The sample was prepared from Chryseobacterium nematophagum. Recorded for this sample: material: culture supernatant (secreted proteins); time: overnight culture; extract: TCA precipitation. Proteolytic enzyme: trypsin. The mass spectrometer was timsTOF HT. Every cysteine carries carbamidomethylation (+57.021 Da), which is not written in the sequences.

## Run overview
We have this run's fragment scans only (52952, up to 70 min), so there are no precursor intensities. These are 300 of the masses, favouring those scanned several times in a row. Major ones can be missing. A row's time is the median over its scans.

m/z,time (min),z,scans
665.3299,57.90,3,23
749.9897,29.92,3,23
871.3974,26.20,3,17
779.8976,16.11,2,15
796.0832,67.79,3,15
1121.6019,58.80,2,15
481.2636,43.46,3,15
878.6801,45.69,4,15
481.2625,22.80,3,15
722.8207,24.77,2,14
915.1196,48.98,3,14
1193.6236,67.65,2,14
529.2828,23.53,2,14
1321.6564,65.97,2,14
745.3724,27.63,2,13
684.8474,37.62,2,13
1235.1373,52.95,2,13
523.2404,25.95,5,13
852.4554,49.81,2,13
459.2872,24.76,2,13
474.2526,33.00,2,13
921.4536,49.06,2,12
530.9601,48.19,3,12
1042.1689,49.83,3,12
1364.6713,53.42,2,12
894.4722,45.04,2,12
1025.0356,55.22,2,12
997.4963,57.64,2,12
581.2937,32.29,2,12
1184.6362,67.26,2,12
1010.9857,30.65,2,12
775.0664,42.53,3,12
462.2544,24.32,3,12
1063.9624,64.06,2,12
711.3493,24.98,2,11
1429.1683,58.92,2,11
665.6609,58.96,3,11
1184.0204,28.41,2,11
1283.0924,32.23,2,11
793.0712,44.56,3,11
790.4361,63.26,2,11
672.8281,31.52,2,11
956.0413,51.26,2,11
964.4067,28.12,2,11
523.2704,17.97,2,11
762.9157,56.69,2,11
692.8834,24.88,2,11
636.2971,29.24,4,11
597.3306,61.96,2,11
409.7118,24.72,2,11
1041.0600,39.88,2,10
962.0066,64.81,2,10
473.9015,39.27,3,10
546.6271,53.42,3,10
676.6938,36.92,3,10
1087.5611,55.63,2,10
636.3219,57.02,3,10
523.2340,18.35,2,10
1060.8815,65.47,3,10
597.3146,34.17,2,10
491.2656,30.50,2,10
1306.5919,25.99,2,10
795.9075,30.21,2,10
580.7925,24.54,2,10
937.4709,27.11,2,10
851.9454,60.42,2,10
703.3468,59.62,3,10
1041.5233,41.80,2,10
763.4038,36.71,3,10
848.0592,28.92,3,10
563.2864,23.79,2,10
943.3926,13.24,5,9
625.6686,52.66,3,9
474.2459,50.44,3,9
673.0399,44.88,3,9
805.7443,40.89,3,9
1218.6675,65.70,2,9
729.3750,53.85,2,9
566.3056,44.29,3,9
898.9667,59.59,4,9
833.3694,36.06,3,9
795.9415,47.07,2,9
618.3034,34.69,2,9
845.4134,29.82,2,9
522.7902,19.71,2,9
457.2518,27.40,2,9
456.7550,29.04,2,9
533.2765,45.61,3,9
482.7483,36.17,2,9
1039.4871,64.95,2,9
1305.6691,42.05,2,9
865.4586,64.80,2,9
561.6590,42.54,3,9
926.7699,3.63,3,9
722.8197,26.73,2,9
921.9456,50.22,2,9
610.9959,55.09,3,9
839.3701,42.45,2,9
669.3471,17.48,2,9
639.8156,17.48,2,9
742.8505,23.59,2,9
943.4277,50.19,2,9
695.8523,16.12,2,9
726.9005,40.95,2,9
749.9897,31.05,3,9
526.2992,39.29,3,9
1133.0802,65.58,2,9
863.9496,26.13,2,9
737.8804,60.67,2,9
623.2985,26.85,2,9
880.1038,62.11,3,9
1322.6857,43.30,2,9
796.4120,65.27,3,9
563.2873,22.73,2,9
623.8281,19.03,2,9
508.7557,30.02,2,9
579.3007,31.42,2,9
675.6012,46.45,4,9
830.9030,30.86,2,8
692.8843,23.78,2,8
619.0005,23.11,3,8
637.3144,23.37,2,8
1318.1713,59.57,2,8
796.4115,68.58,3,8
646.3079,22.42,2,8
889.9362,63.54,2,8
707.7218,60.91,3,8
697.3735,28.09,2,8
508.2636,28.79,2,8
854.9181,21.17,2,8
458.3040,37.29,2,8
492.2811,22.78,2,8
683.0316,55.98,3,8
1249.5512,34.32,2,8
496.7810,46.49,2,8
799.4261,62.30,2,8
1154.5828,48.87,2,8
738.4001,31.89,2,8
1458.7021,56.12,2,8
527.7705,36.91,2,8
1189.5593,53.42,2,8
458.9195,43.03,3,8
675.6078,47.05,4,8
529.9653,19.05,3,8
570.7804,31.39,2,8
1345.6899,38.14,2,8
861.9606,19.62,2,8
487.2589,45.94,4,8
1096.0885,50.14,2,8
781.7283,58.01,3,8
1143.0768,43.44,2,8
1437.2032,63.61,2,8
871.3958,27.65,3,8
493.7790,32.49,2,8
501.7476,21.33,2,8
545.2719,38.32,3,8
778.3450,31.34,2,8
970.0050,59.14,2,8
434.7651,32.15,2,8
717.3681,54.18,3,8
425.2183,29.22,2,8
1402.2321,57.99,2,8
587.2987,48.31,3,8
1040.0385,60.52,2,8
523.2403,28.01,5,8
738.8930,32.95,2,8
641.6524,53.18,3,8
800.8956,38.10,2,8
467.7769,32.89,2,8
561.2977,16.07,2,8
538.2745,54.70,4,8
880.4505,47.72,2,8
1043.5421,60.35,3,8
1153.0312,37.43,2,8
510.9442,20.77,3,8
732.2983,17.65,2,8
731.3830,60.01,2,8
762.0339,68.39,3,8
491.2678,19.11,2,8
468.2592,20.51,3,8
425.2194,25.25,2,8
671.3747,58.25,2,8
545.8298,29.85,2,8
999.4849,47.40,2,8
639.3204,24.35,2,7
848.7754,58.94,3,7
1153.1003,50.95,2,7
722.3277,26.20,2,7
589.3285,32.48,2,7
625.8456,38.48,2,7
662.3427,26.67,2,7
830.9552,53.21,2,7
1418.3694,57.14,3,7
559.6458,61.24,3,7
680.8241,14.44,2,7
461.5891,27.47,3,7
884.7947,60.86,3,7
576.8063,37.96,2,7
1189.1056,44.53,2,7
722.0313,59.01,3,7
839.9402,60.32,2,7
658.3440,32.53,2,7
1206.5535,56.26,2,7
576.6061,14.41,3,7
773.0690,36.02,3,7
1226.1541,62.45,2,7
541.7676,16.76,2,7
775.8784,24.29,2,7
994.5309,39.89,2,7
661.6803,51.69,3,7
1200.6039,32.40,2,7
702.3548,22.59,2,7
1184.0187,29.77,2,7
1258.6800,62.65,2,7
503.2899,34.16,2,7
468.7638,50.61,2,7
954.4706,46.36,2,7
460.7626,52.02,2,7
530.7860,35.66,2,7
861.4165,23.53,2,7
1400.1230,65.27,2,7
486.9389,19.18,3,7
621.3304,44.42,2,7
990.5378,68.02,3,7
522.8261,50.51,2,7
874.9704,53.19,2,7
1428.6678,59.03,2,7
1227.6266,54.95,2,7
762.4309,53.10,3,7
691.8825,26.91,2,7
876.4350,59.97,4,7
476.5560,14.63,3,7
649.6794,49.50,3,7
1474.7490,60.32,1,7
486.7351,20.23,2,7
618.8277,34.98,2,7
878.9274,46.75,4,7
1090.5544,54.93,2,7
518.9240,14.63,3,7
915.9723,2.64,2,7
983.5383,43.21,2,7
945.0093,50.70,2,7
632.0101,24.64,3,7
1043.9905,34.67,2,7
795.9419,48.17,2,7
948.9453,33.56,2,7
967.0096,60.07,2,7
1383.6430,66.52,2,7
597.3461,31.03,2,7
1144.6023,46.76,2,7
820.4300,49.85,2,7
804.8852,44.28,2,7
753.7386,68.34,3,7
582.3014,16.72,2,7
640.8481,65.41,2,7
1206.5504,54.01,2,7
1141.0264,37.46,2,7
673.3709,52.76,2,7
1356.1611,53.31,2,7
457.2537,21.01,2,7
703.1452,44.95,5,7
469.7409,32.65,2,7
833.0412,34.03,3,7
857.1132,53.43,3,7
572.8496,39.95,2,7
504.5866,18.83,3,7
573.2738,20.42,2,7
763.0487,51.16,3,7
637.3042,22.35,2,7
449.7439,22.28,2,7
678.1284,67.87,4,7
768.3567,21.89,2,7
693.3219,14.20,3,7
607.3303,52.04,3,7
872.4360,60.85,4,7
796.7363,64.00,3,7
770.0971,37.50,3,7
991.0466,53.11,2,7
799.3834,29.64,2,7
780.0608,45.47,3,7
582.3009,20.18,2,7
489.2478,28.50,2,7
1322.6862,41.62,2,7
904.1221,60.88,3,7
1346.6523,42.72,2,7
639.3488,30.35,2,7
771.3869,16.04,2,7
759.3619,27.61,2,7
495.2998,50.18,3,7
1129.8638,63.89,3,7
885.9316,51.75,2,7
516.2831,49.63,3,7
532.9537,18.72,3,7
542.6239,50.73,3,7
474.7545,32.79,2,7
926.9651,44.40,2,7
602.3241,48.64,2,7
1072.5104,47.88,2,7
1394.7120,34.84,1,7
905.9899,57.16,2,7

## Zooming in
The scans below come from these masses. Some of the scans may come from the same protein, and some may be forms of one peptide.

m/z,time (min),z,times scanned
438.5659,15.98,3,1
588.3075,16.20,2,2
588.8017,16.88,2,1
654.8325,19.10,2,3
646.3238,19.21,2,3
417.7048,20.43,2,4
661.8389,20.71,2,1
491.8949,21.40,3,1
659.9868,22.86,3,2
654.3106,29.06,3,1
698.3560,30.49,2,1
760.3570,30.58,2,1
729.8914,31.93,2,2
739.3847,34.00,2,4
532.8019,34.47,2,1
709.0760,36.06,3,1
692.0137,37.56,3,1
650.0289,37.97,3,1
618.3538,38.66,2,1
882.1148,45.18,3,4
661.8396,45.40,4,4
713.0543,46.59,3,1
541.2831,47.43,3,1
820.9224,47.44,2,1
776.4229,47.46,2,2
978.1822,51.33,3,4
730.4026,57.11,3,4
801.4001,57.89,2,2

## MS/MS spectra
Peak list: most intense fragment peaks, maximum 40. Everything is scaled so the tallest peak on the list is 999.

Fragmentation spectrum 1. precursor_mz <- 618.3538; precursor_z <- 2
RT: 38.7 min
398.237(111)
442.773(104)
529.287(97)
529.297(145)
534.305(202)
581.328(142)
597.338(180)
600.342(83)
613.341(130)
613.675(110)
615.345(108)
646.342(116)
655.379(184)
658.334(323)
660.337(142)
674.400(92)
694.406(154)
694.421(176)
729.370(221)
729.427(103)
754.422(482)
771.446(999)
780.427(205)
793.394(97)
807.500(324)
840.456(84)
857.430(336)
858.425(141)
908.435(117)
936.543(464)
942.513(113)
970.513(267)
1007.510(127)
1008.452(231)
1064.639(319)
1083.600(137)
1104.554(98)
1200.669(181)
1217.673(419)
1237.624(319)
What it could be:
  GNKELLSVFTK	near certain
Protein: NAD(P)/FAD-dependent oxidoreductase (D1632_02530, A0A3M7LFB2)
What each peak is: 581.328 (y(5)); 655.379 (b(6)); 694.421 (y(6)); 807.500 (y(7)); 936.543 (y(8)); 1064.639 (y(9))

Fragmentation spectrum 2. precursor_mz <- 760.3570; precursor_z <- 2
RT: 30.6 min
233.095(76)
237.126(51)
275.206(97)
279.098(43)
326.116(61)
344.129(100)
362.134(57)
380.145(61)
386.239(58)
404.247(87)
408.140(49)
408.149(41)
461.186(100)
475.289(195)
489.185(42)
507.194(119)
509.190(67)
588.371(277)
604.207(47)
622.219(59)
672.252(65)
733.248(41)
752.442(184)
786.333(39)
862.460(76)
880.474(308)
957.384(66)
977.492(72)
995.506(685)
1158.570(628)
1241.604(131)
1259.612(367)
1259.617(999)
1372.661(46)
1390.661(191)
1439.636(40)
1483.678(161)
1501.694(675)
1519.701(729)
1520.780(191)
What it could be:
  EMTYDEYLAEKK	near certain
Protein: Probable ATP-binding protein YbiT (D1631_01175, A0A3M7LGC0)
What each peak is: 233.095 (a(2)); 275.206 (y(2)); 279.098 (int(YD)); 344.129 (b(3)-H2O); 362.134 (b(3)); 380.145 (int(TYD)); 386.239 (y(3)-H2O); 404.247 (y(3)); 408.140 (int(YDE)); 475.289 (y(4)); 507.194 (b(4)-H2O); 509.190 (int(TYDE)); 588.371 (y(5)); 622.219 (b(5)-H2O); 862.460 (y(7)-H2O); 880.474 (y(7)); 977.492 (y(8)-H2O); 995.506 (y(8)); 1158.570 (y(9)); 1241.604 (y(10)-H2O); 1259.617 (y(10)); 1372.661 (y(11)-H2O); 1390.661 (y(11)); 1519.701 (precursor)

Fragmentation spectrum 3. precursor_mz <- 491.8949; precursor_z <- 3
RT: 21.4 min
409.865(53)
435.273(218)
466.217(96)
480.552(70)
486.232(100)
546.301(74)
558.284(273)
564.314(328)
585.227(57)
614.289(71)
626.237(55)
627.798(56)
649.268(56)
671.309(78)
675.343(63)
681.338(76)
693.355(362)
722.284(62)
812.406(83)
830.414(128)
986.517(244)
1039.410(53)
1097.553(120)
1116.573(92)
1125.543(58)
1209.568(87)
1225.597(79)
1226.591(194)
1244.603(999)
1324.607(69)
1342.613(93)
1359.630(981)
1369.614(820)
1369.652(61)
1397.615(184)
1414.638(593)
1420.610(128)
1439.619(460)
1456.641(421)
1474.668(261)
What it could be:
  NDEERHEEFIR	near certain
Protein: Probable ATP-binding protein YbiT (D1631_01175, A0A3M7LGC0)
What each peak is: 435.273 (y(3)); 546.301 (y(4)-H2O); 558.284 (y(8)^2); 564.314 (y(4)); 585.227 (b(9)-NH3^2); 614.289 (y(9)-NH3^2); 671.309 (y(10)-H2O^2); 675.343 (y(5)-H2O); 693.355 (y(5)); 812.406 (y(6)-H2O); 830.414 (y(6)); 986.517 (y(7)); 1039.410 (b(8)); 1097.553 (y(8)-H2O); 1226.591 (y(9)-H2O); 1244.603 (y(9)); 1342.613 (y(10)-NH3); 1359.630 (y(10))

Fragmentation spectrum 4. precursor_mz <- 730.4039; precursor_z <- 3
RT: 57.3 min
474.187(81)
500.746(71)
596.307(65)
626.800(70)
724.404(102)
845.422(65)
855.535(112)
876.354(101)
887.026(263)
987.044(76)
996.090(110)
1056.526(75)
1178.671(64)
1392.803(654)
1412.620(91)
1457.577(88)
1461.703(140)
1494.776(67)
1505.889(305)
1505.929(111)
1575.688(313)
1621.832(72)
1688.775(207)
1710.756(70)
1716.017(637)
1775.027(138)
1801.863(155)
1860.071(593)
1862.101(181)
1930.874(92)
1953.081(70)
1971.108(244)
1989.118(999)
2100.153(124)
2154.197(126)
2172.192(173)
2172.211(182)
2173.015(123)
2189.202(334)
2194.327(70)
What it could be:
  AEESGPLLITHWGLSGPAILK	very likely
Protein: NAD(P)/FAD-dependent oxidoreductase (D1632_02530, A0A3M7LFB2)
What each peak is: 474.187 (b(5)); 724.404 (precursor-H2O^3); 855.535 (y(9)); 887.026 (y(17)^2); 1178.671 (y(11)); 1392.803 (y(13)); 1505.889 (y(14)); 1716.017 (y(16)); 1860.071 (y(18)); 1971.108 (y(19)-H2O); 1989.118 (y(19)); 2100.153 (y(20)-H2O); 2189.202 (precursor)

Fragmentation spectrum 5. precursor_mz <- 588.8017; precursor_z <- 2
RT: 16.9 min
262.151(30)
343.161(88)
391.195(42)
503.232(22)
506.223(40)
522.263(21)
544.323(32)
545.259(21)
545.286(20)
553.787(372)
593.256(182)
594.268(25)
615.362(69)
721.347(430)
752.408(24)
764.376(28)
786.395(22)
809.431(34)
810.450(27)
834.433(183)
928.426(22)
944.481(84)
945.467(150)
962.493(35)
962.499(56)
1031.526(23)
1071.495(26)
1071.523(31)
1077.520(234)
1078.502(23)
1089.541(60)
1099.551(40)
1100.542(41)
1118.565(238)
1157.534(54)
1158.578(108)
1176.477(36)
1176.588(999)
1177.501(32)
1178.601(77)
What it could be:
  VDQLKSDQ[+0.9840]SR	near certain
Protein: Keratin, type II cytoskeletal 1 (KRT1, P04264, Homo sapiens) (or a close relative), a common contaminant
What each peak is: 262.151 (y(2)); 343.161 (b(3)); 391.195 (y(3)); 506.223 (y(4)); 593.256 (y(5)); 721.347 (y(6)); 786.395 (b(7)); 834.433 (y(7)); 944.481 (y(8)-H2O); 945.467 (y(8)-NH3); 962.493 (y(8)); 1077.520 (y(9)); 1176.588 (precursor)

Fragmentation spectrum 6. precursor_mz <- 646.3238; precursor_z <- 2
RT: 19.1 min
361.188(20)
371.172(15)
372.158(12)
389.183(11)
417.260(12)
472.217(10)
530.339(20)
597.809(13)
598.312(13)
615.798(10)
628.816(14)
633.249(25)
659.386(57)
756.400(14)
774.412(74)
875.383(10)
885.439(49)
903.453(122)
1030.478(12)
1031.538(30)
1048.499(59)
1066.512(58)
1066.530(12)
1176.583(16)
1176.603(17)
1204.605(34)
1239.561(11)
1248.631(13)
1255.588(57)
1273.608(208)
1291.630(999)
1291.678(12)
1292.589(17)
What it could be:
  N[-17.0265]KYEDEINKR	very likely
Protein: Keratin, type II cytoskeletal 1 (KRT1, P04264, Homo sapiens) (or a close relative), a common contaminant
What each peak is: 361.188 (a(3)); 371.172 (b(3)-H2O); 372.158 (b(3)-NH3); 389.183 (b(3)); 417.260 (y(3)); 530.339 (y(4)); 597.809 (y(9)^2); 598.312 (y(9)^2 iso1); 633.249 (b(5)); 659.386 (y(5)); 756.400 (y(6)-H2O); 774.412 (y(6)); 875.383 (b(7)); 885.439 (y(7)-H2O); 903.453 (y(7)); 1048.499 (y(8)-H2O); 1066.512 (y(8)); 1176.603 (y(9)-H2O); 1291.630 (precursor)

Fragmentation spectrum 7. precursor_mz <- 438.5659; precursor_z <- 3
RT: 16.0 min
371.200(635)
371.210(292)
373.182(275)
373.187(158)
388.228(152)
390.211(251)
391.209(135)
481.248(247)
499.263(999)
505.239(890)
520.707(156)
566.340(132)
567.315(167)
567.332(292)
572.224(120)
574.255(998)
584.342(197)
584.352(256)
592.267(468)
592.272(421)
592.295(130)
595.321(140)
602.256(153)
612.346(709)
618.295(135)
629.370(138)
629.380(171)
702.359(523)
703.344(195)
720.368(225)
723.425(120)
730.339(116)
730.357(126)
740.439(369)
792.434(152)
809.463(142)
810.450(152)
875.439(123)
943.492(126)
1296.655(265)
What it could be:
  RVDQLKS[-18.0106]DQSR	very likely
Protein: Keratin, type II cytoskeletal 1 (KRT1, P04264, Homo sapiens) (or a close relative), a common contaminant
What each peak is: 371.200 (b(3)); 373.182 (y(3)-NH3); 390.211 (y(3)); 481.248 (b(4)-H2O); 499.263 (b(4)); 505.239 (y(4)); 574.255 (y(5)); 584.352 (a(5)); 595.321 (b(5)-NH3); 612.346 (b(5)); 702.359 (y(6)); 723.425 (b(6)-NH3); 740.439 (b(6)); 792.434 (b(7)-NH3); 809.463 (b(7)); 943.492 (y(8))

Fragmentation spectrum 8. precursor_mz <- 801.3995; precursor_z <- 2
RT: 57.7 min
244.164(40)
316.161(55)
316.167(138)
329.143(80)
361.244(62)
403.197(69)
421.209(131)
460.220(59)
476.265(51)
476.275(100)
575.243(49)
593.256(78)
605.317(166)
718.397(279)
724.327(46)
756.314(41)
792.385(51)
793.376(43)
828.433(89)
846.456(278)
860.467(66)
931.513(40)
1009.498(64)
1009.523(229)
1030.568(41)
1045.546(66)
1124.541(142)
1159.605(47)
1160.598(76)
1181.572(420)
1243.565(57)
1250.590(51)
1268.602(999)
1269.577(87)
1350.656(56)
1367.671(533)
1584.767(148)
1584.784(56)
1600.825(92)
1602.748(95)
What it could be: no peptide assigned

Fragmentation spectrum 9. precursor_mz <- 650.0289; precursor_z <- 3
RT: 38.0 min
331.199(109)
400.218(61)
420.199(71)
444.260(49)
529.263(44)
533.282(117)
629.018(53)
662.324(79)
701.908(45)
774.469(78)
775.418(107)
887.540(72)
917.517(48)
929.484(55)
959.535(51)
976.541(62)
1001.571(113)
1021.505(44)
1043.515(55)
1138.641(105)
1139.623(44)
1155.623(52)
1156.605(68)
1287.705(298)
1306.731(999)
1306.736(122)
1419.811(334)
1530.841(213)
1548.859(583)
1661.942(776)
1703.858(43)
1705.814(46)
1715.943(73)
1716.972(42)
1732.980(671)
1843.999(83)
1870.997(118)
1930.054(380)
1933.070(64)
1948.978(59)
What it could be:
  NTAIEIPAHNIPAFKPSK	near certain
Protein: Integration host factor subunit beta (D1631_15005, A0A3M7THV8)
What each peak is: 331.199 (y(3)); 400.218 (b(4)); 420.199 (int(PAHN)); 444.260 (int(PAFK)); 529.263 (b(5)); 533.282 (int(PAHNI)); 887.540 (y(8)); 917.517 (y(17)^2); 929.484 (b(9)-H2O); 1138.641 (y(10)); 1156.605 (b(11)-H2O); 1306.731 (y(12)); 1419.811 (y(13)); 1530.841 (y(14)-H2O); 1548.859 (y(14)); 1661.942 (y(15)); 1715.943 (y(16)-NH3); 1732.980 (y(16))

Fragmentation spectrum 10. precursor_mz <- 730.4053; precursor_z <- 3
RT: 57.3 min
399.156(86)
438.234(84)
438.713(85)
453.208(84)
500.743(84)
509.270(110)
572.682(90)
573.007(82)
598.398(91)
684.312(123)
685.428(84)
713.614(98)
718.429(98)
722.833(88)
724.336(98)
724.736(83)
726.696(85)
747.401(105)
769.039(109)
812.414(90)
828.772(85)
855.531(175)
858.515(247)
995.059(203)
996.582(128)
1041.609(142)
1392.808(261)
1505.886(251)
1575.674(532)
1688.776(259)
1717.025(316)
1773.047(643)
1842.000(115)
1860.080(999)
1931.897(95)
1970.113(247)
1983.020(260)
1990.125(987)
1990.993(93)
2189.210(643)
Same precursor as scan 4 and at about the same time. Recurring here: that scan's y(9), y(13), y(14) and y(18).
What it could be:
  AEESGPLLITHWGLSGPAILK	near certain
Protein: NAD(P)/FAD-dependent oxidoreductase (D1632_02530, A0A3M7LFB2)
What each peak is: 399.156 (b(4)-H2O); 598.398 (y(6)); 684.312 (b(7)); 685.428 (y(7)); 724.736 (precursor-NH3^3); 855.531 (y(9)); 858.515 (y(16)^2); 995.059 (y(19)^2); 1041.609 (y(10)); 1392.808 (y(13)); 1505.886 (y(14)); 1773.047 (y(17)); 1860.080 (y(18)); 2189.210 (precursor)

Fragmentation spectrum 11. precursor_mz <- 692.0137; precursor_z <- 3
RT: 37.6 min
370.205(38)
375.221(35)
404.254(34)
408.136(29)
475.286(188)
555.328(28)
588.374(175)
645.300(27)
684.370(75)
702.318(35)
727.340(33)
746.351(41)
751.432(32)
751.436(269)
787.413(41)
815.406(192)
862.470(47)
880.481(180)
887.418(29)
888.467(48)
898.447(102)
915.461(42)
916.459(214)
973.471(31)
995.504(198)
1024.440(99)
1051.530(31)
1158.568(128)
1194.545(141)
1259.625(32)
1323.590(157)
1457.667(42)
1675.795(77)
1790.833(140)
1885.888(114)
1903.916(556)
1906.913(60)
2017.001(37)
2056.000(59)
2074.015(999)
Against scan 2, this peptide measures about 554.32 Da heavier. Shared peaks include scan 2's y(3), y(4), y(5), y(7), y(8), y(9) and y(10). Shifted by that mass: that scan's b(3) to 916.459 (b(8) here).
What it could be:
  GIIDREMTYDEYLAEKK	near certain
Protein: Probable ATP-binding protein YbiT (D1631_01175, A0A3M7LGC0)
What each peak is: 404.254 (y(3)); 475.286 (y(4)); 555.328 (b(5)); 588.374 (y(5)); 684.370 (b(6)); 751.436 (y(6)); 787.413 (a(7)); 815.406 (b(7)); 862.470 (y(7)-H2O); 880.481 (y(7)); 887.418 (y(14)-NH3^2); 888.467 (a(8)); 898.447 (b(8)-H2O); 916.459 (b(8)); 995.504 (y(8)); 1158.568 (y(9)); 1194.545 (b(10)); 1259.625 (y(10)); 1323.590 (b(11)); 1675.795 (y(13)); 1790.833 (y(14)); 1885.888 (y(15)-H2O); 1903.916 (y(15)); 2017.001 (y(16)); 2074.015 (precursor)

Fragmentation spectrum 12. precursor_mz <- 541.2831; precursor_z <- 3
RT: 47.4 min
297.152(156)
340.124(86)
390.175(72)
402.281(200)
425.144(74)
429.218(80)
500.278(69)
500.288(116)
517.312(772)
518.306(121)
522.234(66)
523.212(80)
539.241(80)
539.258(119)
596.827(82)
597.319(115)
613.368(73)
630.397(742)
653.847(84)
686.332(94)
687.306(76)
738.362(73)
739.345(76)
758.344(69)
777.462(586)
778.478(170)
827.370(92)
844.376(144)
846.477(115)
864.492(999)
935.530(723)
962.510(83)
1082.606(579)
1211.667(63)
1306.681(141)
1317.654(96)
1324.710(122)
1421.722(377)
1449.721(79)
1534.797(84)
What it could be:
  SLNNQ[-17.0265]FASFIDKVR	toss-up
  SLN[-17.0265]NQFASFIDKVR	long shot
  SLNN[-17.0265]QFASFIDKVR	long shot
Protein: Keratin, type II cytoskeletal 1 (KRT1, P04264, Homo sapiens) (or a close relative), a common contaminant, if the peptide is right
What each peak is for the leading candidate: 297.152 (b(3)-H2O); 340.124 (int(NNQ[-17.0265])); 402.281 (y(3)); 500.278 (y(4)-NH3); 517.312 (y(4)); 522.234 (b(5)-H2O); 523.212 (b(5)-NH3); 597.319 (y(10)^2); 613.368 (y(5)-NH3); 630.397 (y(5)); 687.306 (b(6)); 758.344 (b(7)); 777.462 (y(6)); 827.370 (b(8)-H2O); 846.477 (y(7)-H2O); 864.492 (y(7)); 935.530 (y(8)); 1082.606 (y(9)); 1421.722 (y(12)); 1534.797 (y(13))

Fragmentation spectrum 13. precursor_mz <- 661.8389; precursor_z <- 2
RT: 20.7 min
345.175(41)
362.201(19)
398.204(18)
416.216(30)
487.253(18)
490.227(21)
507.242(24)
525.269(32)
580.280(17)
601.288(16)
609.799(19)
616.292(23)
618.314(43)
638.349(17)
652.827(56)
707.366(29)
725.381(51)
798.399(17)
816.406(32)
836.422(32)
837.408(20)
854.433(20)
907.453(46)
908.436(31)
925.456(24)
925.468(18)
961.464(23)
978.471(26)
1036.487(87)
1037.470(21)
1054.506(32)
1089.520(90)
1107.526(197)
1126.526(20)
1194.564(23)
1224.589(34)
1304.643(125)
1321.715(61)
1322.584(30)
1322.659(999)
What it could be:
  SKAEAE[-18.0106]SLYQSK	toss-up
  SKAEAES[-18.0106]LYQSK	toss-up
  SKAE[-18.0106]AESLYQSK	long shot
Protein: Keratin, type II cytoskeletal 1 (KRT1, P04264, Homo sapiens) (or a close relative), a common contaminant
What each peak is for the leading candidate: 345.175 (y(3)-NH3); 362.201 (y(3)); 398.204 (b(4)-H2O); 416.216 (b(4)); 487.253 (b(5)); 525.269 (y(4)); 580.280 (b(6)-H2O); 609.799 (y(11)-NH3^2); 618.314 (y(11)^2); 638.349 (y(5)); 652.827 (precursor-H2O^2); 707.366 (y(6)-H2O); 725.381 (y(6)); 798.399 (b(8)); 836.422 (y(7)); 907.453 (y(8)); 961.464 (b(9)); 1036.487 (y(9)); 1089.520 (b(10)); 1107.526 (y(10)); 1322.659 (precursor)

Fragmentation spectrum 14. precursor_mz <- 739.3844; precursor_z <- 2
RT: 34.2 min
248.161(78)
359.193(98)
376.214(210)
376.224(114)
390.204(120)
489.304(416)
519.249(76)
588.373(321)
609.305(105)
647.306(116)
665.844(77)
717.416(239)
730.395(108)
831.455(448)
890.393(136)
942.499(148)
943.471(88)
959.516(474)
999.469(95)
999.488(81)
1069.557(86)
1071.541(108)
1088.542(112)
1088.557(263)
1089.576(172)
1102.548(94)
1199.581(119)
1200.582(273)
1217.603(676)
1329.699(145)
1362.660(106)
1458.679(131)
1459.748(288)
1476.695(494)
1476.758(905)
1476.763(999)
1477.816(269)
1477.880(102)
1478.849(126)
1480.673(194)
What it could be:
  FLEQ[+0.9840]QNQ[+0.9840]VLQTK	very likely
Protein: Keratin, type II cytoskeletal 1 (KRT1, P04264, Homo sapiens) (or a close relative), a common contaminant
What each peak is: 248.161 (y(2)); 359.193 (y(3)-NH3); 376.214 (y(3)); 390.204 (b(3)); 489.304 (y(4)); 519.249 (b(4)); 588.373 (y(5)); 609.305 (y(10)^2); 647.306 (b(5)); 665.844 (y(11)^2); 717.416 (y(6)); 831.455 (y(7)); 890.393 (b(7)); 942.499 (y(8)-NH3); 959.516 (y(8)); 1071.541 (y(9)-NH3); 1088.557 (y(9)); 1102.548 (b(9)); 1199.581 (y(10)-H2O); 1200.582 (y(10)-NH3); 1217.603 (y(10))

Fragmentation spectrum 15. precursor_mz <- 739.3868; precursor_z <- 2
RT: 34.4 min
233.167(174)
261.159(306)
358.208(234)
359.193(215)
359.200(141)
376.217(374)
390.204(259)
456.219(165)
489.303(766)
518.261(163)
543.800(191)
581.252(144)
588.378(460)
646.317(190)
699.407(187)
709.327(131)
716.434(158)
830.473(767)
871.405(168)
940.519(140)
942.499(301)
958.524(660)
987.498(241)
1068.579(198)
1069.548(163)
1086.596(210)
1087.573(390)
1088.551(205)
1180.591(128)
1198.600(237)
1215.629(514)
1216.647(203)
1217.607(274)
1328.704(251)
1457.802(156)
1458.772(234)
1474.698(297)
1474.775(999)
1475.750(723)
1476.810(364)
What it could be:
  FLEQQ[+0.9840]NQVLQTK at M+1	likely
  FLEQQN[+0.9840]QVLQTK at M+1	long shot
Protein: Keratin, type II cytoskeletal 1 (KRT1, P04264, Homo sapiens) (or a close relative), a common contaminant
What each peak is for the leading candidate: 233.167 (a(2)); 261.159 (b(2)); 358.208 (y(3)-H2O); 359.193 (y(3)-NH3); 376.217 (y(3)); 390.204 (b(3)); 489.303 (y(4)); 518.261 (b(4)); 588.378 (y(5)); 699.407 (y(6)-NH3); 716.434 (y(6)); 830.473 (y(7)); 871.405 (b(7)-H2O); 942.499 (y(8)-NH3); 1069.548 (y(9)-H2O); 1087.573 (y(9)); 1198.600 (y(10)-H2O)

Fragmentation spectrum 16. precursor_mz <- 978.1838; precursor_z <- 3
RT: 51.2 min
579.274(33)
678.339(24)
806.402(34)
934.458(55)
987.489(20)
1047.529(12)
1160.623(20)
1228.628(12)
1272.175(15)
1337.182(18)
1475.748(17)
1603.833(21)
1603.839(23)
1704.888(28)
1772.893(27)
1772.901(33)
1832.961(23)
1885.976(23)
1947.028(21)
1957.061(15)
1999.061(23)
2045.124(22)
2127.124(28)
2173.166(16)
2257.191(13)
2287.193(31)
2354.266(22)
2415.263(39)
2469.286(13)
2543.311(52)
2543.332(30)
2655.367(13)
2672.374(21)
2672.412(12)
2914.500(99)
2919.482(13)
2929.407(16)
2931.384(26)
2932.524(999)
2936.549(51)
What it could be:
  FLEQQNQVLQTKWELLQQVDTSTR	near certain
Protein: Keratin, type II cytoskeletal 1 (KRT1, P04264, Homo sapiens) (or a close relative), a common contaminant
What each peak is: 579.274 (y(5)); 678.339 (y(6)); 806.402 (y(7)); 934.458 (y(8)); 987.489 (b(8)); 1047.529 (y(9)); 1160.623 (y(10)); 1228.628 (b(10)); 1272.175 (y(21)^2); 1475.748 (y(12)); 1603.839 (y(13)); 1704.888 (y(14)); 1772.893 (b(14)); 1832.961 (y(15)); 1885.976 (b(15)); 1999.061 (b(16)); 2045.124 (y(17)); 2127.124 (b(17)); 2173.166 (y(18)); 2287.193 (y(19)); 2354.266 (b(19)); 2415.263 (y(20)); 2469.286 (b(20)); 2543.311 (y(21)); 2655.367 (y(22)-NH3); 2672.374 (y(22)); 2932.524 (precursor)

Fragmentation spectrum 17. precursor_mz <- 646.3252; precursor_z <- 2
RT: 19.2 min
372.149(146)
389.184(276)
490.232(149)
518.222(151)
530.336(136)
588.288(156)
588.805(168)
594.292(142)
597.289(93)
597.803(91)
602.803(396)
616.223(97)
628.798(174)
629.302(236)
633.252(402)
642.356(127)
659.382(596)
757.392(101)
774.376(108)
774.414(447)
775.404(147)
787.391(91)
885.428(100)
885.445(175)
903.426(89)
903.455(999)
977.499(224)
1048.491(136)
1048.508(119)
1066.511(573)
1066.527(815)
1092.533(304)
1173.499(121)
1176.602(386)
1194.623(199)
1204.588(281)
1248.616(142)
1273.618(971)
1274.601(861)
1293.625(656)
The same precursor as scan 6 and at about the same time. Shared peaks include that scan's b(3), b(5), y(4), y(5), y(6), y(7), y(8) and y(9)^2.
What it could be:
  N[-17.0265]KYEDEINKR	very likely
Protein: Keratin, type II cytoskeletal 1 (KRT1, P04264, Homo sapiens) (or a close relative), a common contaminant
What each peak is: 372.149 (b(3)-NH3); 389.184 (b(3)); 490.232 (a(4)); 518.222 (b(4)); 530.336 (y(4)); 588.805 (y(9)-H2O^2); 597.803 (y(9)^2); 616.223 (b(5)-NH3); 633.252 (b(5)); 642.356 (y(5)-NH3); 659.382 (y(5)); 757.392 (y(6)-NH3); 774.414 (y(6)); 885.445 (y(7)-H2O); 903.455 (y(7)); 1048.508 (y(8)-H2O); 1066.511 (y(8)); 1176.602 (y(9)-H2O); 1194.623 (y(9))

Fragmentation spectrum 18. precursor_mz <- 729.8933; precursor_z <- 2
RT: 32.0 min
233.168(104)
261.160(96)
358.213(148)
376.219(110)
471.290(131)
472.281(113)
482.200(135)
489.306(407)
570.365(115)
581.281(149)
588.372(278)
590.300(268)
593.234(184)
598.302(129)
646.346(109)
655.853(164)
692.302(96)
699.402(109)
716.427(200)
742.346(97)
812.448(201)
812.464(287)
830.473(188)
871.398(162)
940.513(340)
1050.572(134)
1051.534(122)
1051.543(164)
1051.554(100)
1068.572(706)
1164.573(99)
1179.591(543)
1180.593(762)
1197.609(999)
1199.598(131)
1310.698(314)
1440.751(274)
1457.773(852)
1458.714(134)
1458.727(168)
What it could be:
  FLEQ[-17.0265]QNQVLQTK	long shot
  FLEQQ[-17.0265]NQVLQTK	long shot
Protein: Keratin, type II cytoskeletal 1 (KRT1, P04264, Homo sapiens) (or a close relative), a common contaminant, if the peptide is right
What each peak is for the leading candidate: 233.168 (a(2)); 261.160 (b(2)); 358.213 (y(3)-H2O); 376.219 (y(3)); 471.290 (y(4)-H2O); 472.281 (y(4)-NH3); 482.200 (int(Q[-17.0265]QNQ)); 489.306 (y(4)); 570.365 (y(5)-H2O); 588.372 (y(5)); 699.402 (y(6)-NH3); 716.427 (y(6)); 812.464 (y(7)-H2O); 830.473 (y(7)); 871.398 (b(7)); 940.513 (y(8)-H2O); 1051.554 (y(9)-H2O); 1180.593 (y(10)-H2O)

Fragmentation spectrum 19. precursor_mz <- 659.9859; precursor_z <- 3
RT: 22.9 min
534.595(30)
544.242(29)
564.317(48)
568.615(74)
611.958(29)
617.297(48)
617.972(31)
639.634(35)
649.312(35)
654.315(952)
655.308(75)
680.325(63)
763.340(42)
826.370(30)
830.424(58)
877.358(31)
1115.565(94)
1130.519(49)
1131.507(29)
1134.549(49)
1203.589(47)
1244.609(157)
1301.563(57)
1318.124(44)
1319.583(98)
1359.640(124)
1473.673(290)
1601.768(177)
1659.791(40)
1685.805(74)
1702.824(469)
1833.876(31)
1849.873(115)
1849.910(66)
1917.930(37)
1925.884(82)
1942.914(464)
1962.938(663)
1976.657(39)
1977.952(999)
Relative to scan 3, this peptide measures about 504.27 Da heavier. Shared peaks include scan 3's y(4), y(6), y(9) and y(10).
What it could be:
  QFTKNDEERHEEFIR	near certain
Protein: Probable ATP-binding protein YbiT (D1631_01175, A0A3M7LGC0)
What each peak is: 534.595 (y(12)^3); 564.317 (y(4)); 654.315 (precursor-NH3^3); 680.325 (y(10)^2); 763.340 (b(12)-H2O^2); 830.424 (y(6)); 1115.565 (y(8)); 1130.519 (b(9)-H2O); 1131.507 (b(9)-NH3); 1244.609 (y(9)); 1359.640 (y(10)); 1473.673 (y(11)); 1601.768 (y(12)); 1685.805 (y(13)-NH3); 1702.824 (y(13)); 1849.873 (y(14)); 1977.952 (precursor)

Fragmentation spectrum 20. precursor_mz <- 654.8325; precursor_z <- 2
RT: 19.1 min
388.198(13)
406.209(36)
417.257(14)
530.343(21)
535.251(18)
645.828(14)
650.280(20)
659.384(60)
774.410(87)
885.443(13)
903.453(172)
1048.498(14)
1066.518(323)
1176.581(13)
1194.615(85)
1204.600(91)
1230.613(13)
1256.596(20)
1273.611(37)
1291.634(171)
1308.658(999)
Compared with scan 17, the neutral mass is about 17.01 Da heavier. Shared peaks include that scan's y(4), y(5), y(6), y(7), y(8) and y(9). Shifted by that mass: that scan's b(3) to 406.209, b(5) to 650.280.
What it could be:
  NKYEDEINKR	near certain
Protein: Keratin, type II cytoskeletal 1 (KRT1, P04264, Homo sapiens) (or a close relative), a common contaminant
What each peak is: 388.198 (b(3)-H2O); 406.209 (b(3)); 417.257 (y(3)); 530.343 (y(4)); 535.251 (b(4)); 645.828 (precursor-H2O^2); 650.280 (b(5)); 659.384 (y(5)); 774.410 (y(6)); 885.443 (y(7)-H2O); 903.453 (y(7)); 1048.498 (y(8)-H2O); 1066.518 (y(8)); 1194.615 (y(9)); 1308.658 (precursor)

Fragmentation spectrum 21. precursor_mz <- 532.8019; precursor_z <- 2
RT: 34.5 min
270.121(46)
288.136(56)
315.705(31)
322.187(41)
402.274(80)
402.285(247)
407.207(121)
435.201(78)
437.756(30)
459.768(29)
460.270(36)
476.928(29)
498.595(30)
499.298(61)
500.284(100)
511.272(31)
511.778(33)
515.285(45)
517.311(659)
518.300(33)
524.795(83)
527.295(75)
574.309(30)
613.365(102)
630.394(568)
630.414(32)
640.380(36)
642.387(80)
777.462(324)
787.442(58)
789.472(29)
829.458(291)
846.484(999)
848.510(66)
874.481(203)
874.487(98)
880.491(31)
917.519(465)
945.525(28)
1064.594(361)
What it could be:
  FAS[-18.0106]FIDKVR	very likely
Protein: Keratin, type II cytoskeletal 1 (KRT1, P04264, Homo sapiens) (or a close relative), a common contaminant
What each peak is: 270.121 (b(3)-H2O); 288.136 (b(3)); 315.705 (y(5)^2); 402.285 (y(3)); 407.207 (a(4)); 435.201 (b(4)); 499.298 (y(4)-H2O); 500.284 (y(4)-NH3); 517.311 (y(4)); 613.365 (y(5)-NH3); 630.394 (y(5)); 777.462 (y(6)); 829.458 (y(7)-NH3); 846.484 (y(7)); 917.519 (y(8)); 1064.594 (precursor)

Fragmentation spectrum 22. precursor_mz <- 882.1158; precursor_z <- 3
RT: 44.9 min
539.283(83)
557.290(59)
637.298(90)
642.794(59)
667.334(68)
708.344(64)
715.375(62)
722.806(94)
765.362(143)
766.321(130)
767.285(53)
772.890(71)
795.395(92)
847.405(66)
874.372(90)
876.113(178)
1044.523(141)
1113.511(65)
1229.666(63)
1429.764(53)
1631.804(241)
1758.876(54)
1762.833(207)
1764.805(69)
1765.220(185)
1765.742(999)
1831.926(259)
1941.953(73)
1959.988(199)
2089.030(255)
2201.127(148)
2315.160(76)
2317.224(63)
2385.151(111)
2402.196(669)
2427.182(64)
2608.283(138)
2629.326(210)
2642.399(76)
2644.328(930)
What it could be:
  Q[+0.9840]ISNLQQSISDAEQRGENALKDAK	long shot
  QISNLQQSISDAEQRGENALKDAK at M+1	long shot
  QISN[+0.9840]LQQSISDAEQRGENALKDAK	long shot
Protein: Keratin, type II cytoskeletal 1 (KRT1, P04264, Homo sapiens) (or a close relative), a common contaminant
What each peak is for the leading candidate: 539.283 (b(5)-H2O); 557.290 (b(5)); 715.375 (y(13)^2); 772.890 (y(14)^2); 795.395 (b(7)-H2O); 876.113 (precursor-H2O^3); 1044.523 (y(19)^2); 1229.666 (y(11)); 1631.804 (y(15)); 1831.926 (y(17)); 1941.953 (y(18)-H2O); 1959.988 (y(18)); 2201.127 (y(20)); 2315.160 (y(21)); 2385.151 (y(22)-NH3); 2402.196 (y(22)); 2427.182 (b(22)); 2644.328 (precursor)

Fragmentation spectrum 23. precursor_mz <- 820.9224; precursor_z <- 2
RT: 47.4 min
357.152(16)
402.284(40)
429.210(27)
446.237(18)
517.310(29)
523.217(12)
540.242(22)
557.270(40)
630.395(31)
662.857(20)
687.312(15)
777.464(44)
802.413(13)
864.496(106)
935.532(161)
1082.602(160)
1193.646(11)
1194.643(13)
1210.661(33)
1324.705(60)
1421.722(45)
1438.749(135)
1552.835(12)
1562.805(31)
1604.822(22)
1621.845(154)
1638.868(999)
What it could be:
  SLN[+0.9840]NQFASFIDKVR at M+1	very likely
Protein: Keratin, type II cytoskeletal 1 (KRT1, P04264, Homo sapiens) (or a close relative), a common contaminant
What each peak is: 402.284 (y(3)); 517.310 (y(4)); 540.242 (b(5)-H2O); 630.395 (y(5)); 662.857 (y(11)^2); 687.312 (b(6)-H2O); 777.464 (y(6)); 864.496 (y(7)); 935.532 (y(8)); 1082.602 (y(9)); 1210.661 (y(10)); 1324.705 (y(11)); 1421.722 (y(12)-H2O)

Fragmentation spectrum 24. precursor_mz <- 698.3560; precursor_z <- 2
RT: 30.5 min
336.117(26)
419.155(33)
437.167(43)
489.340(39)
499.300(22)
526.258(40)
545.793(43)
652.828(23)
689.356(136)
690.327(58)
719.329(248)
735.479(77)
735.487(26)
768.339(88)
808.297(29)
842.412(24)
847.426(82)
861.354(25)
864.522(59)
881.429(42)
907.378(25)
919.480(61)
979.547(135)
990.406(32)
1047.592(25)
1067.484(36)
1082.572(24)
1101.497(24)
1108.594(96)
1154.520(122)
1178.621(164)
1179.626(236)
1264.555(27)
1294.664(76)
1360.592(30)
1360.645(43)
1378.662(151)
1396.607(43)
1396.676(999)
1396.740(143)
What it could be:
  TN[+0.9840]AEN[+0.9840]EFVTIKK	near certain
Protein: Keratin, type II cytoskeletal 1 (KRT1, P04264, Homo sapiens) (or a close relative), a common contaminant
What each peak is: 489.340 (y(4)); 545.793 (y(9)-H2O^2); 689.356 (precursor-H2O^2); 735.479 (y(6)); 808.297 (b(7)); 864.522 (y(7)); 907.378 (b(8)); 979.547 (y(8)); 990.406 (b(9)-H2O); 1108.594 (y(9)); 1179.626 (y(10)); 1294.664 (y(11))

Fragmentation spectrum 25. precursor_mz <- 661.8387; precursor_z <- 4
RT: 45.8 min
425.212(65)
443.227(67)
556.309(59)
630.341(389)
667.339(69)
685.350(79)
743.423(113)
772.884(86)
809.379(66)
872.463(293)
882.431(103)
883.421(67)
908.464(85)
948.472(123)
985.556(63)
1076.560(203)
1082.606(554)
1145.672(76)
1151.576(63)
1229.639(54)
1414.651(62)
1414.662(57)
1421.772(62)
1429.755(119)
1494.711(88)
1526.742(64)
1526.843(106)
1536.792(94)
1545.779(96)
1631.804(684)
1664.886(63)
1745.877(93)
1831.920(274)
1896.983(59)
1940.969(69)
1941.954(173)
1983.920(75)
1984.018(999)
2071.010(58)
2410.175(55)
What it could be:
  QISNLQ[+0.9840]QSISDAEQRGENALKDAK	likely
  QISNLQQSISDAEQRGENALKDAK at M+1	long shot
  QISNLQQ[+0.9840]SISDAEQRGENALKDAK	long shot
Protein: Keratin, type II cytoskeletal 1 (KRT1, P04264, Homo sapiens) (or a close relative), a common contaminant
What each peak is for the leading candidate: 425.212 (b(4)-H2O); 443.227 (b(4)); 556.309 (b(5)); 667.339 (b(6)-H2O); 685.350 (b(6)); 772.884 (y(14)^2); 882.431 (b(8)-H2O); 883.421 (b(8)-NH3); 1229.639 (y(11)); 1429.755 (y(13)); 1526.742 (y(14)-H2O); 1631.804 (y(15)); 1831.920 (y(17)); 1941.954 (y(18)-H2O); 2071.010 (b(19)); 2410.175 (b(22)-NH3)

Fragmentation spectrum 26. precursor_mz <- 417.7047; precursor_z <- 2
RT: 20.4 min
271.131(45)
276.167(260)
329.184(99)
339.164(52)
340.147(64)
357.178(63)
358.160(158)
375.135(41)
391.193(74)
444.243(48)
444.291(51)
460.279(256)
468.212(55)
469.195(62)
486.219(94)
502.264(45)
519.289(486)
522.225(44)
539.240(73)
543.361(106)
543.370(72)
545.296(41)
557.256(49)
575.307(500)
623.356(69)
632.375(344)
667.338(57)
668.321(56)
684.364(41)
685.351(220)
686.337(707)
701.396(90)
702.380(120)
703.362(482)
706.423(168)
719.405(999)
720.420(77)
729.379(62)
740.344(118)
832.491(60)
What it could be: none found

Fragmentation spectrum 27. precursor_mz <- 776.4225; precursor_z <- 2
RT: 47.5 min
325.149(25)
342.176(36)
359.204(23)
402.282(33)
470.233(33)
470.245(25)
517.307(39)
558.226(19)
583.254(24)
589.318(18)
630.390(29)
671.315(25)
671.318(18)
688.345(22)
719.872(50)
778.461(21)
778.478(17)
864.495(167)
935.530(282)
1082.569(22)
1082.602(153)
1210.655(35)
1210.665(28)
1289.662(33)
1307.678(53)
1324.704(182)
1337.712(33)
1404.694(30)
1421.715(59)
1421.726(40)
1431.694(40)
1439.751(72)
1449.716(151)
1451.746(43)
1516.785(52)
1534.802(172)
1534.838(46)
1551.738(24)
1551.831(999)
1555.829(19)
Relative to scan 21, the neutral mass is about 487.24 Da heavier. The peaks in common include scan 21's y(3), y(4) and y(5).
What it could be:
  LNNQFASFIDKVR	near certain
Protein: Keratin, type II cytoskeletal 1 (KRT1, P04264, Homo sapiens) (or a close relative), a common contaminant
What each peak is: 325.149 (b(3)-NH3); 342.176 (b(3)); 402.282 (y(3)); 470.233 (b(4)); 517.307 (y(4)); 630.390 (y(5)); 671.315 (b(6)-NH3); 688.345 (b(6)); 719.872 (y(12)^2); 864.495 (y(7)); 935.530 (y(8)); 1082.602 (y(9)); 1210.655 (y(10)); 1307.678 (y(11)-NH3); 1324.704 (y(11)); 1421.715 (y(12)-NH3); 1551.831 (precursor)

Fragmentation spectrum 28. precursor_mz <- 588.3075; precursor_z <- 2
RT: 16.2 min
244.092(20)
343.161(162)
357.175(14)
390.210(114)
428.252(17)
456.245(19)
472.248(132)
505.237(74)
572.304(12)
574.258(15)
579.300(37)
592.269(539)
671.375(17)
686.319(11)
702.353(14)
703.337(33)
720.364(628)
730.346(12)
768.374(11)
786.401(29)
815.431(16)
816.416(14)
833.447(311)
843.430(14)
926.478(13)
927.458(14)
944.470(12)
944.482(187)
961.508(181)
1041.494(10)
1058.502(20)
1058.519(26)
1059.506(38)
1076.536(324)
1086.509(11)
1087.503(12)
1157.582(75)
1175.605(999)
Against scan 5, the neutral mass is about 0.99 Da lighter. Recurring here: scan 5's b(3) and b(7). Moved by the same mass: scan 5's y(3) to 390.210, y(4) to 505.237, y(5) to 592.269, y(6) to 720.364, y(7) to 833.447.
What it could be:
  VDQLKSDQSR	near certain
Protein: Keratin, type II cytoskeletal 1 (KRT1, P04264, Homo sapiens) (or a close relative), a common contaminant
What each peak is: 244.092 (int(DQ)); 343.161 (b(3)); 357.175 (int(DQL)); 390.210 (y(3)); 428.252 (a(4)); 456.245 (b(4)); 472.248 (y(8)-H2O^2); 505.237 (y(4)); 574.258 (y(5)-H2O); 579.300 (precursor-H2O^2); 592.269 (y(5)); 671.375 (b(6)); 702.353 (y(6)-H2O); 703.337 (y(6)-NH3); 720.364 (y(6)); 786.401 (b(7)); 815.431 (y(7)-H2O); 816.416 (y(7)-NH3); 833.447 (y(7)); 944.482 (y(8)-NH3); 961.508 (y(8)); 1058.519 (y(9)-H2O); 1059.506 (y(9)-NH3); 1076.536 (y(9)); 1175.605 (precursor)

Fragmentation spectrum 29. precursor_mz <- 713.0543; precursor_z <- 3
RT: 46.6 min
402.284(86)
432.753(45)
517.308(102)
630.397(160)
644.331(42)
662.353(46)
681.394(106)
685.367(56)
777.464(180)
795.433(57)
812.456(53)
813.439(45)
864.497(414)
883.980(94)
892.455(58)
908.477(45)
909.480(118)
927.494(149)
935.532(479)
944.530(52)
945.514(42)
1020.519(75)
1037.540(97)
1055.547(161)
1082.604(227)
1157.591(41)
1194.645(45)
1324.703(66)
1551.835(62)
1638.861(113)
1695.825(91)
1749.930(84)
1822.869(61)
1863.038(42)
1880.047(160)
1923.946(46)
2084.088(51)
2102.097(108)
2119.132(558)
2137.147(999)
Relative to scan 27, the neutral mass is about 585.31 Da heavier. Shared peaks include that scan's y(3), y(4), y(5), y(7), y(8), y(9) and y(11). Shifted by that mass: scan 27's b(3) to 927.494 (b(8) here), b(4) to 1055.547 (b(9) here).
What it could be:
  EQIKSLNNQFASFIDKVR	near certain
Protein: Keratin, type II cytoskeletal 1 (KRT1, P04264, Homo sapiens) (or a close relative), a common contaminant
What each peak is: 402.284 (y(3)); 432.753 (y(7)^2); 517.308 (y(4)); 630.397 (y(5)); 681.394 (b(6)-H2O); 777.464 (y(6)); 795.433 (b(7)-H2O); 813.439 (b(7)); 864.497 (y(7)); 883.980 (y(15)^2); 909.480 (b(8)-H2O); 927.494 (b(8)); 935.532 (y(8)); 1037.540 (b(9)-H2O); 1055.547 (b(9)); 1082.604 (y(9)); 1324.703 (y(11)); 1551.835 (y(13)); 1638.861 (y(14)); 1749.930 (y(15)-NH3); 1863.038 (y(16)-NH3); 1880.047 (y(16)); 2137.147 (precursor)

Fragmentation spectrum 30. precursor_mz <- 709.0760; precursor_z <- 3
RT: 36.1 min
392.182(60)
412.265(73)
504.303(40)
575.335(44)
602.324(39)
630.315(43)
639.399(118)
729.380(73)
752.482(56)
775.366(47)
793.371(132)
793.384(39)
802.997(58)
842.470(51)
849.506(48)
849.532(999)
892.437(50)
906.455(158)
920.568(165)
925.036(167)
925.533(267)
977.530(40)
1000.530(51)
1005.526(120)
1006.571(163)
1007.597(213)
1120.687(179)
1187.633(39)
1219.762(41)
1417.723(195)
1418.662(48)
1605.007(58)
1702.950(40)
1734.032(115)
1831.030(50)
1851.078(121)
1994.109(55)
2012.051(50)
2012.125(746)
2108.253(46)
What it could be:
  IYDESGKLVLSAPLNIHKK	near certain
Protein: T9SS C-terminal target domain-containing protein (D1632_17690, A0A3M7L7F5)
What each peak is: 392.182 (b(3)); 412.265 (y(3)); 504.303 (y(9)^2); 575.335 (int(PLNIH)); 639.399 (y(5)); 752.482 (y(6)); 775.366 (b(7)-H2O); 793.371 (b(7)); 802.997 (y(15)^2); 849.532 (y(7)); 906.455 (b(8)); 920.568 (y(8)); 925.036 (y(17)^2); 925.533 (y(17)^2 iso1); 977.530 (a(9)); 1005.526 (b(9)); 1006.571 (y(18)^2); 1007.597 (y(9)); 1120.687 (y(10)); 1187.633 (b(11)-H2O); 1219.762 (y(11)); 1605.007 (y(15)); 1734.032 (y(16)); 1831.030 (y(17)-H2O); 1994.109 (y(18)-H2O); 2012.125 (y(18))

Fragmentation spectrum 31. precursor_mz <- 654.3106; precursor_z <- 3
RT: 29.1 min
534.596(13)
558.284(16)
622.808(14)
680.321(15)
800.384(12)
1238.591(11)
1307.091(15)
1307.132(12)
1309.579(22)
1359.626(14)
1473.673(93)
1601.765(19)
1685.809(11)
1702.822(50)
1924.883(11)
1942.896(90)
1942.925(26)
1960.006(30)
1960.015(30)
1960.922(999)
Compared with scan 19, this peptide measures about 17.03 Da lighter. Recurring here: scan 19's y(10), y(10)^2, y(11), y(12), y(12)^3 and y(13).
What it could be:
  [-17.0265]-QFTKNDEERHEEFIR	very likely
Protein: Probable ATP-binding protein YbiT (D1631_01175, A0A3M7LGC0)
What each peak is: 534.596 (y(12)^3); 558.284 (y(8)^2); 622.808 (y(9)^2); 680.321 (y(10)^2); 1359.626 (y(10)); 1473.673 (y(11)); 1601.765 (y(12)); 1685.809 (y(13)-NH3); 1702.822 (y(13)); 1960.922 (precursor)

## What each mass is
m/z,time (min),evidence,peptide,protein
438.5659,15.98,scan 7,RVDQLKS[-18.0106]DQSR,"KRT1 of Homo sapiens (or a close relative), a contaminant"
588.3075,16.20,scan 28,VDQLKSDQSR,"KRT1 of Homo sapiens (or a close relative), a contaminant"
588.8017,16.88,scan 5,VDQLKSDQ[+0.9840]SR,"KRT1 of Homo sapiens (or a close relative), a contaminant"
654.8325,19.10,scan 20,NKYEDEINKR,"KRT1 of Homo sapiens (or a close relative), a contaminant"
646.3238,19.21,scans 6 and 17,N[-17.0265]KYEDEINKR,"KRT1 of Homo sapiens (or a close relative), a contaminant"
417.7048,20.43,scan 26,unknown,-
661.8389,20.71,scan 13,SKAEAE[-18.0106]SLYQSK (site uncertain),"KRT1 of Homo sapiens (or a close relative), a contaminant"
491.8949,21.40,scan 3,NDEERHEEFIR,Probable ATP-binding protein YbiT (A0A3M7LGC0)
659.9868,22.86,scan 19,QFTKNDEERHEEFIR,Probable ATP-binding protein YbiT (A0A3M7LGC0)
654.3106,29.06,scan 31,[-17.0265]-QFTKNDEERHEEFIR,Probable ATP-binding protein YbiT (A0A3M7LGC0)
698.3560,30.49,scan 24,TN[+0.9840]AEN[+0.9840]EFVTIKK,"KRT1 of Homo sapiens (or a close relative), a contaminant"
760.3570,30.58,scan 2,EMTYDEYLAEKK,Probable ATP-binding protein YbiT (A0A3M7LGC0)
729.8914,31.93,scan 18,FLEQ[-17.0265]QNQVLQTK (only a guess),"KRT1 of Homo sapiens (or a close relative), a contaminant, if the peptide is right"
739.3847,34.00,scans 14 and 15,FLEQ[+0.9840]QNQ[+0.9840]VLQTK,"KRT1 of Homo sapiens (or a close relative), a contaminant"
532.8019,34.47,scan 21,FAS[-18.0106]FIDKVR,"KRT1 of Homo sapiens (or a close relative), a contaminant"
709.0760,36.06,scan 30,IYDESGKLVLSAPLNIHKK,T9SS C-terminal target domain-containing protein (A0A3M7L7F5)
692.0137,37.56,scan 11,GIIDREMTYDEYLAEKK,Probable ATP-binding protein YbiT (A0A3M7LGC0)
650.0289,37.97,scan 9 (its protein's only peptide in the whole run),NTAIEIPAHNIPAFKPSK,Integration host factor subunit beta (A0A3M7THV8) (rests on one peptide)
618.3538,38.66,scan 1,GNKELLSVFTK,NAD(P)/FAD-dependent oxidoreductase (A0A3M7LFB2)
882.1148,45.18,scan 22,Q[+0.9840]ISNLQQSISDAEQRGENALKDAK (modification uncertain),"KRT1 of Homo sapiens (or a close relative), a contaminant"
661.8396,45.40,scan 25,QISNLQ[+0.9840]QSISDAEQRGENALKDAK (modification uncertain),"KRT1 of Homo sapiens (or a close relative), a contaminant"
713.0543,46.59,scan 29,EQIKSLNNQFASFIDKVR,"KRT1 of Homo sapiens (or a close relative), a contaminant"
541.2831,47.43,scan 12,SLNNQ[-17.0265]FASFIDKVR (uncertain),"KRT1 of Homo sapiens (or a close relative), a contaminant, if the peptide is right"
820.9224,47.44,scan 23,SLN[+0.9840]NQFASFIDKVR at M+1,"KRT1 of Homo sapiens (or a close relative), a contaminant"
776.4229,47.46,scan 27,LNNQFASFIDKVR,"KRT1 of Homo sapiens (or a close relative), a contaminant"
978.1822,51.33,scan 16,FLEQQNQVLQTKWELLQQVDTSTR,"KRT1 of Homo sapiens (or a close relative), a contaminant"
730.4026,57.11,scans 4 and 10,AEESGPLLITHWGLSGPAILK,NAD(P)/FAD-dependent oxidoreductase (A0A3M7LFB2)
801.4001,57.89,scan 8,unknown,-

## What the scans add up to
- Scans 1, 4 and 10: 2 peptides of NAD(P)/FAD-dependent oxidoreductase (D1632_02530, A0A3M7LFB2). These scans cover residues 67-77 and 215-235 of its 400 residues.
- Scans 2, 3, 11, 19 and 31: 4 peptides of Probable ATP-binding protein YbiT (D1631_01175, A0A3M7LGC0). These scans cover residues 407-421 and 514-530 of its 540 residues.
- Scans 5, 6, 7, 13, 14, 15, 16, 17, 20, 21, 22, 23, 24, 25, 27, 28 and 29: 12 peptides of Keratin, type II cytoskeletal 1 (KRT1, P04264, Homo sapiens), a common contaminant. These scans cover residues 182-223, 241-251, 268-289, 365-376 and 418-441 of its 644 residues. Scans 12 and 18 may belong here too.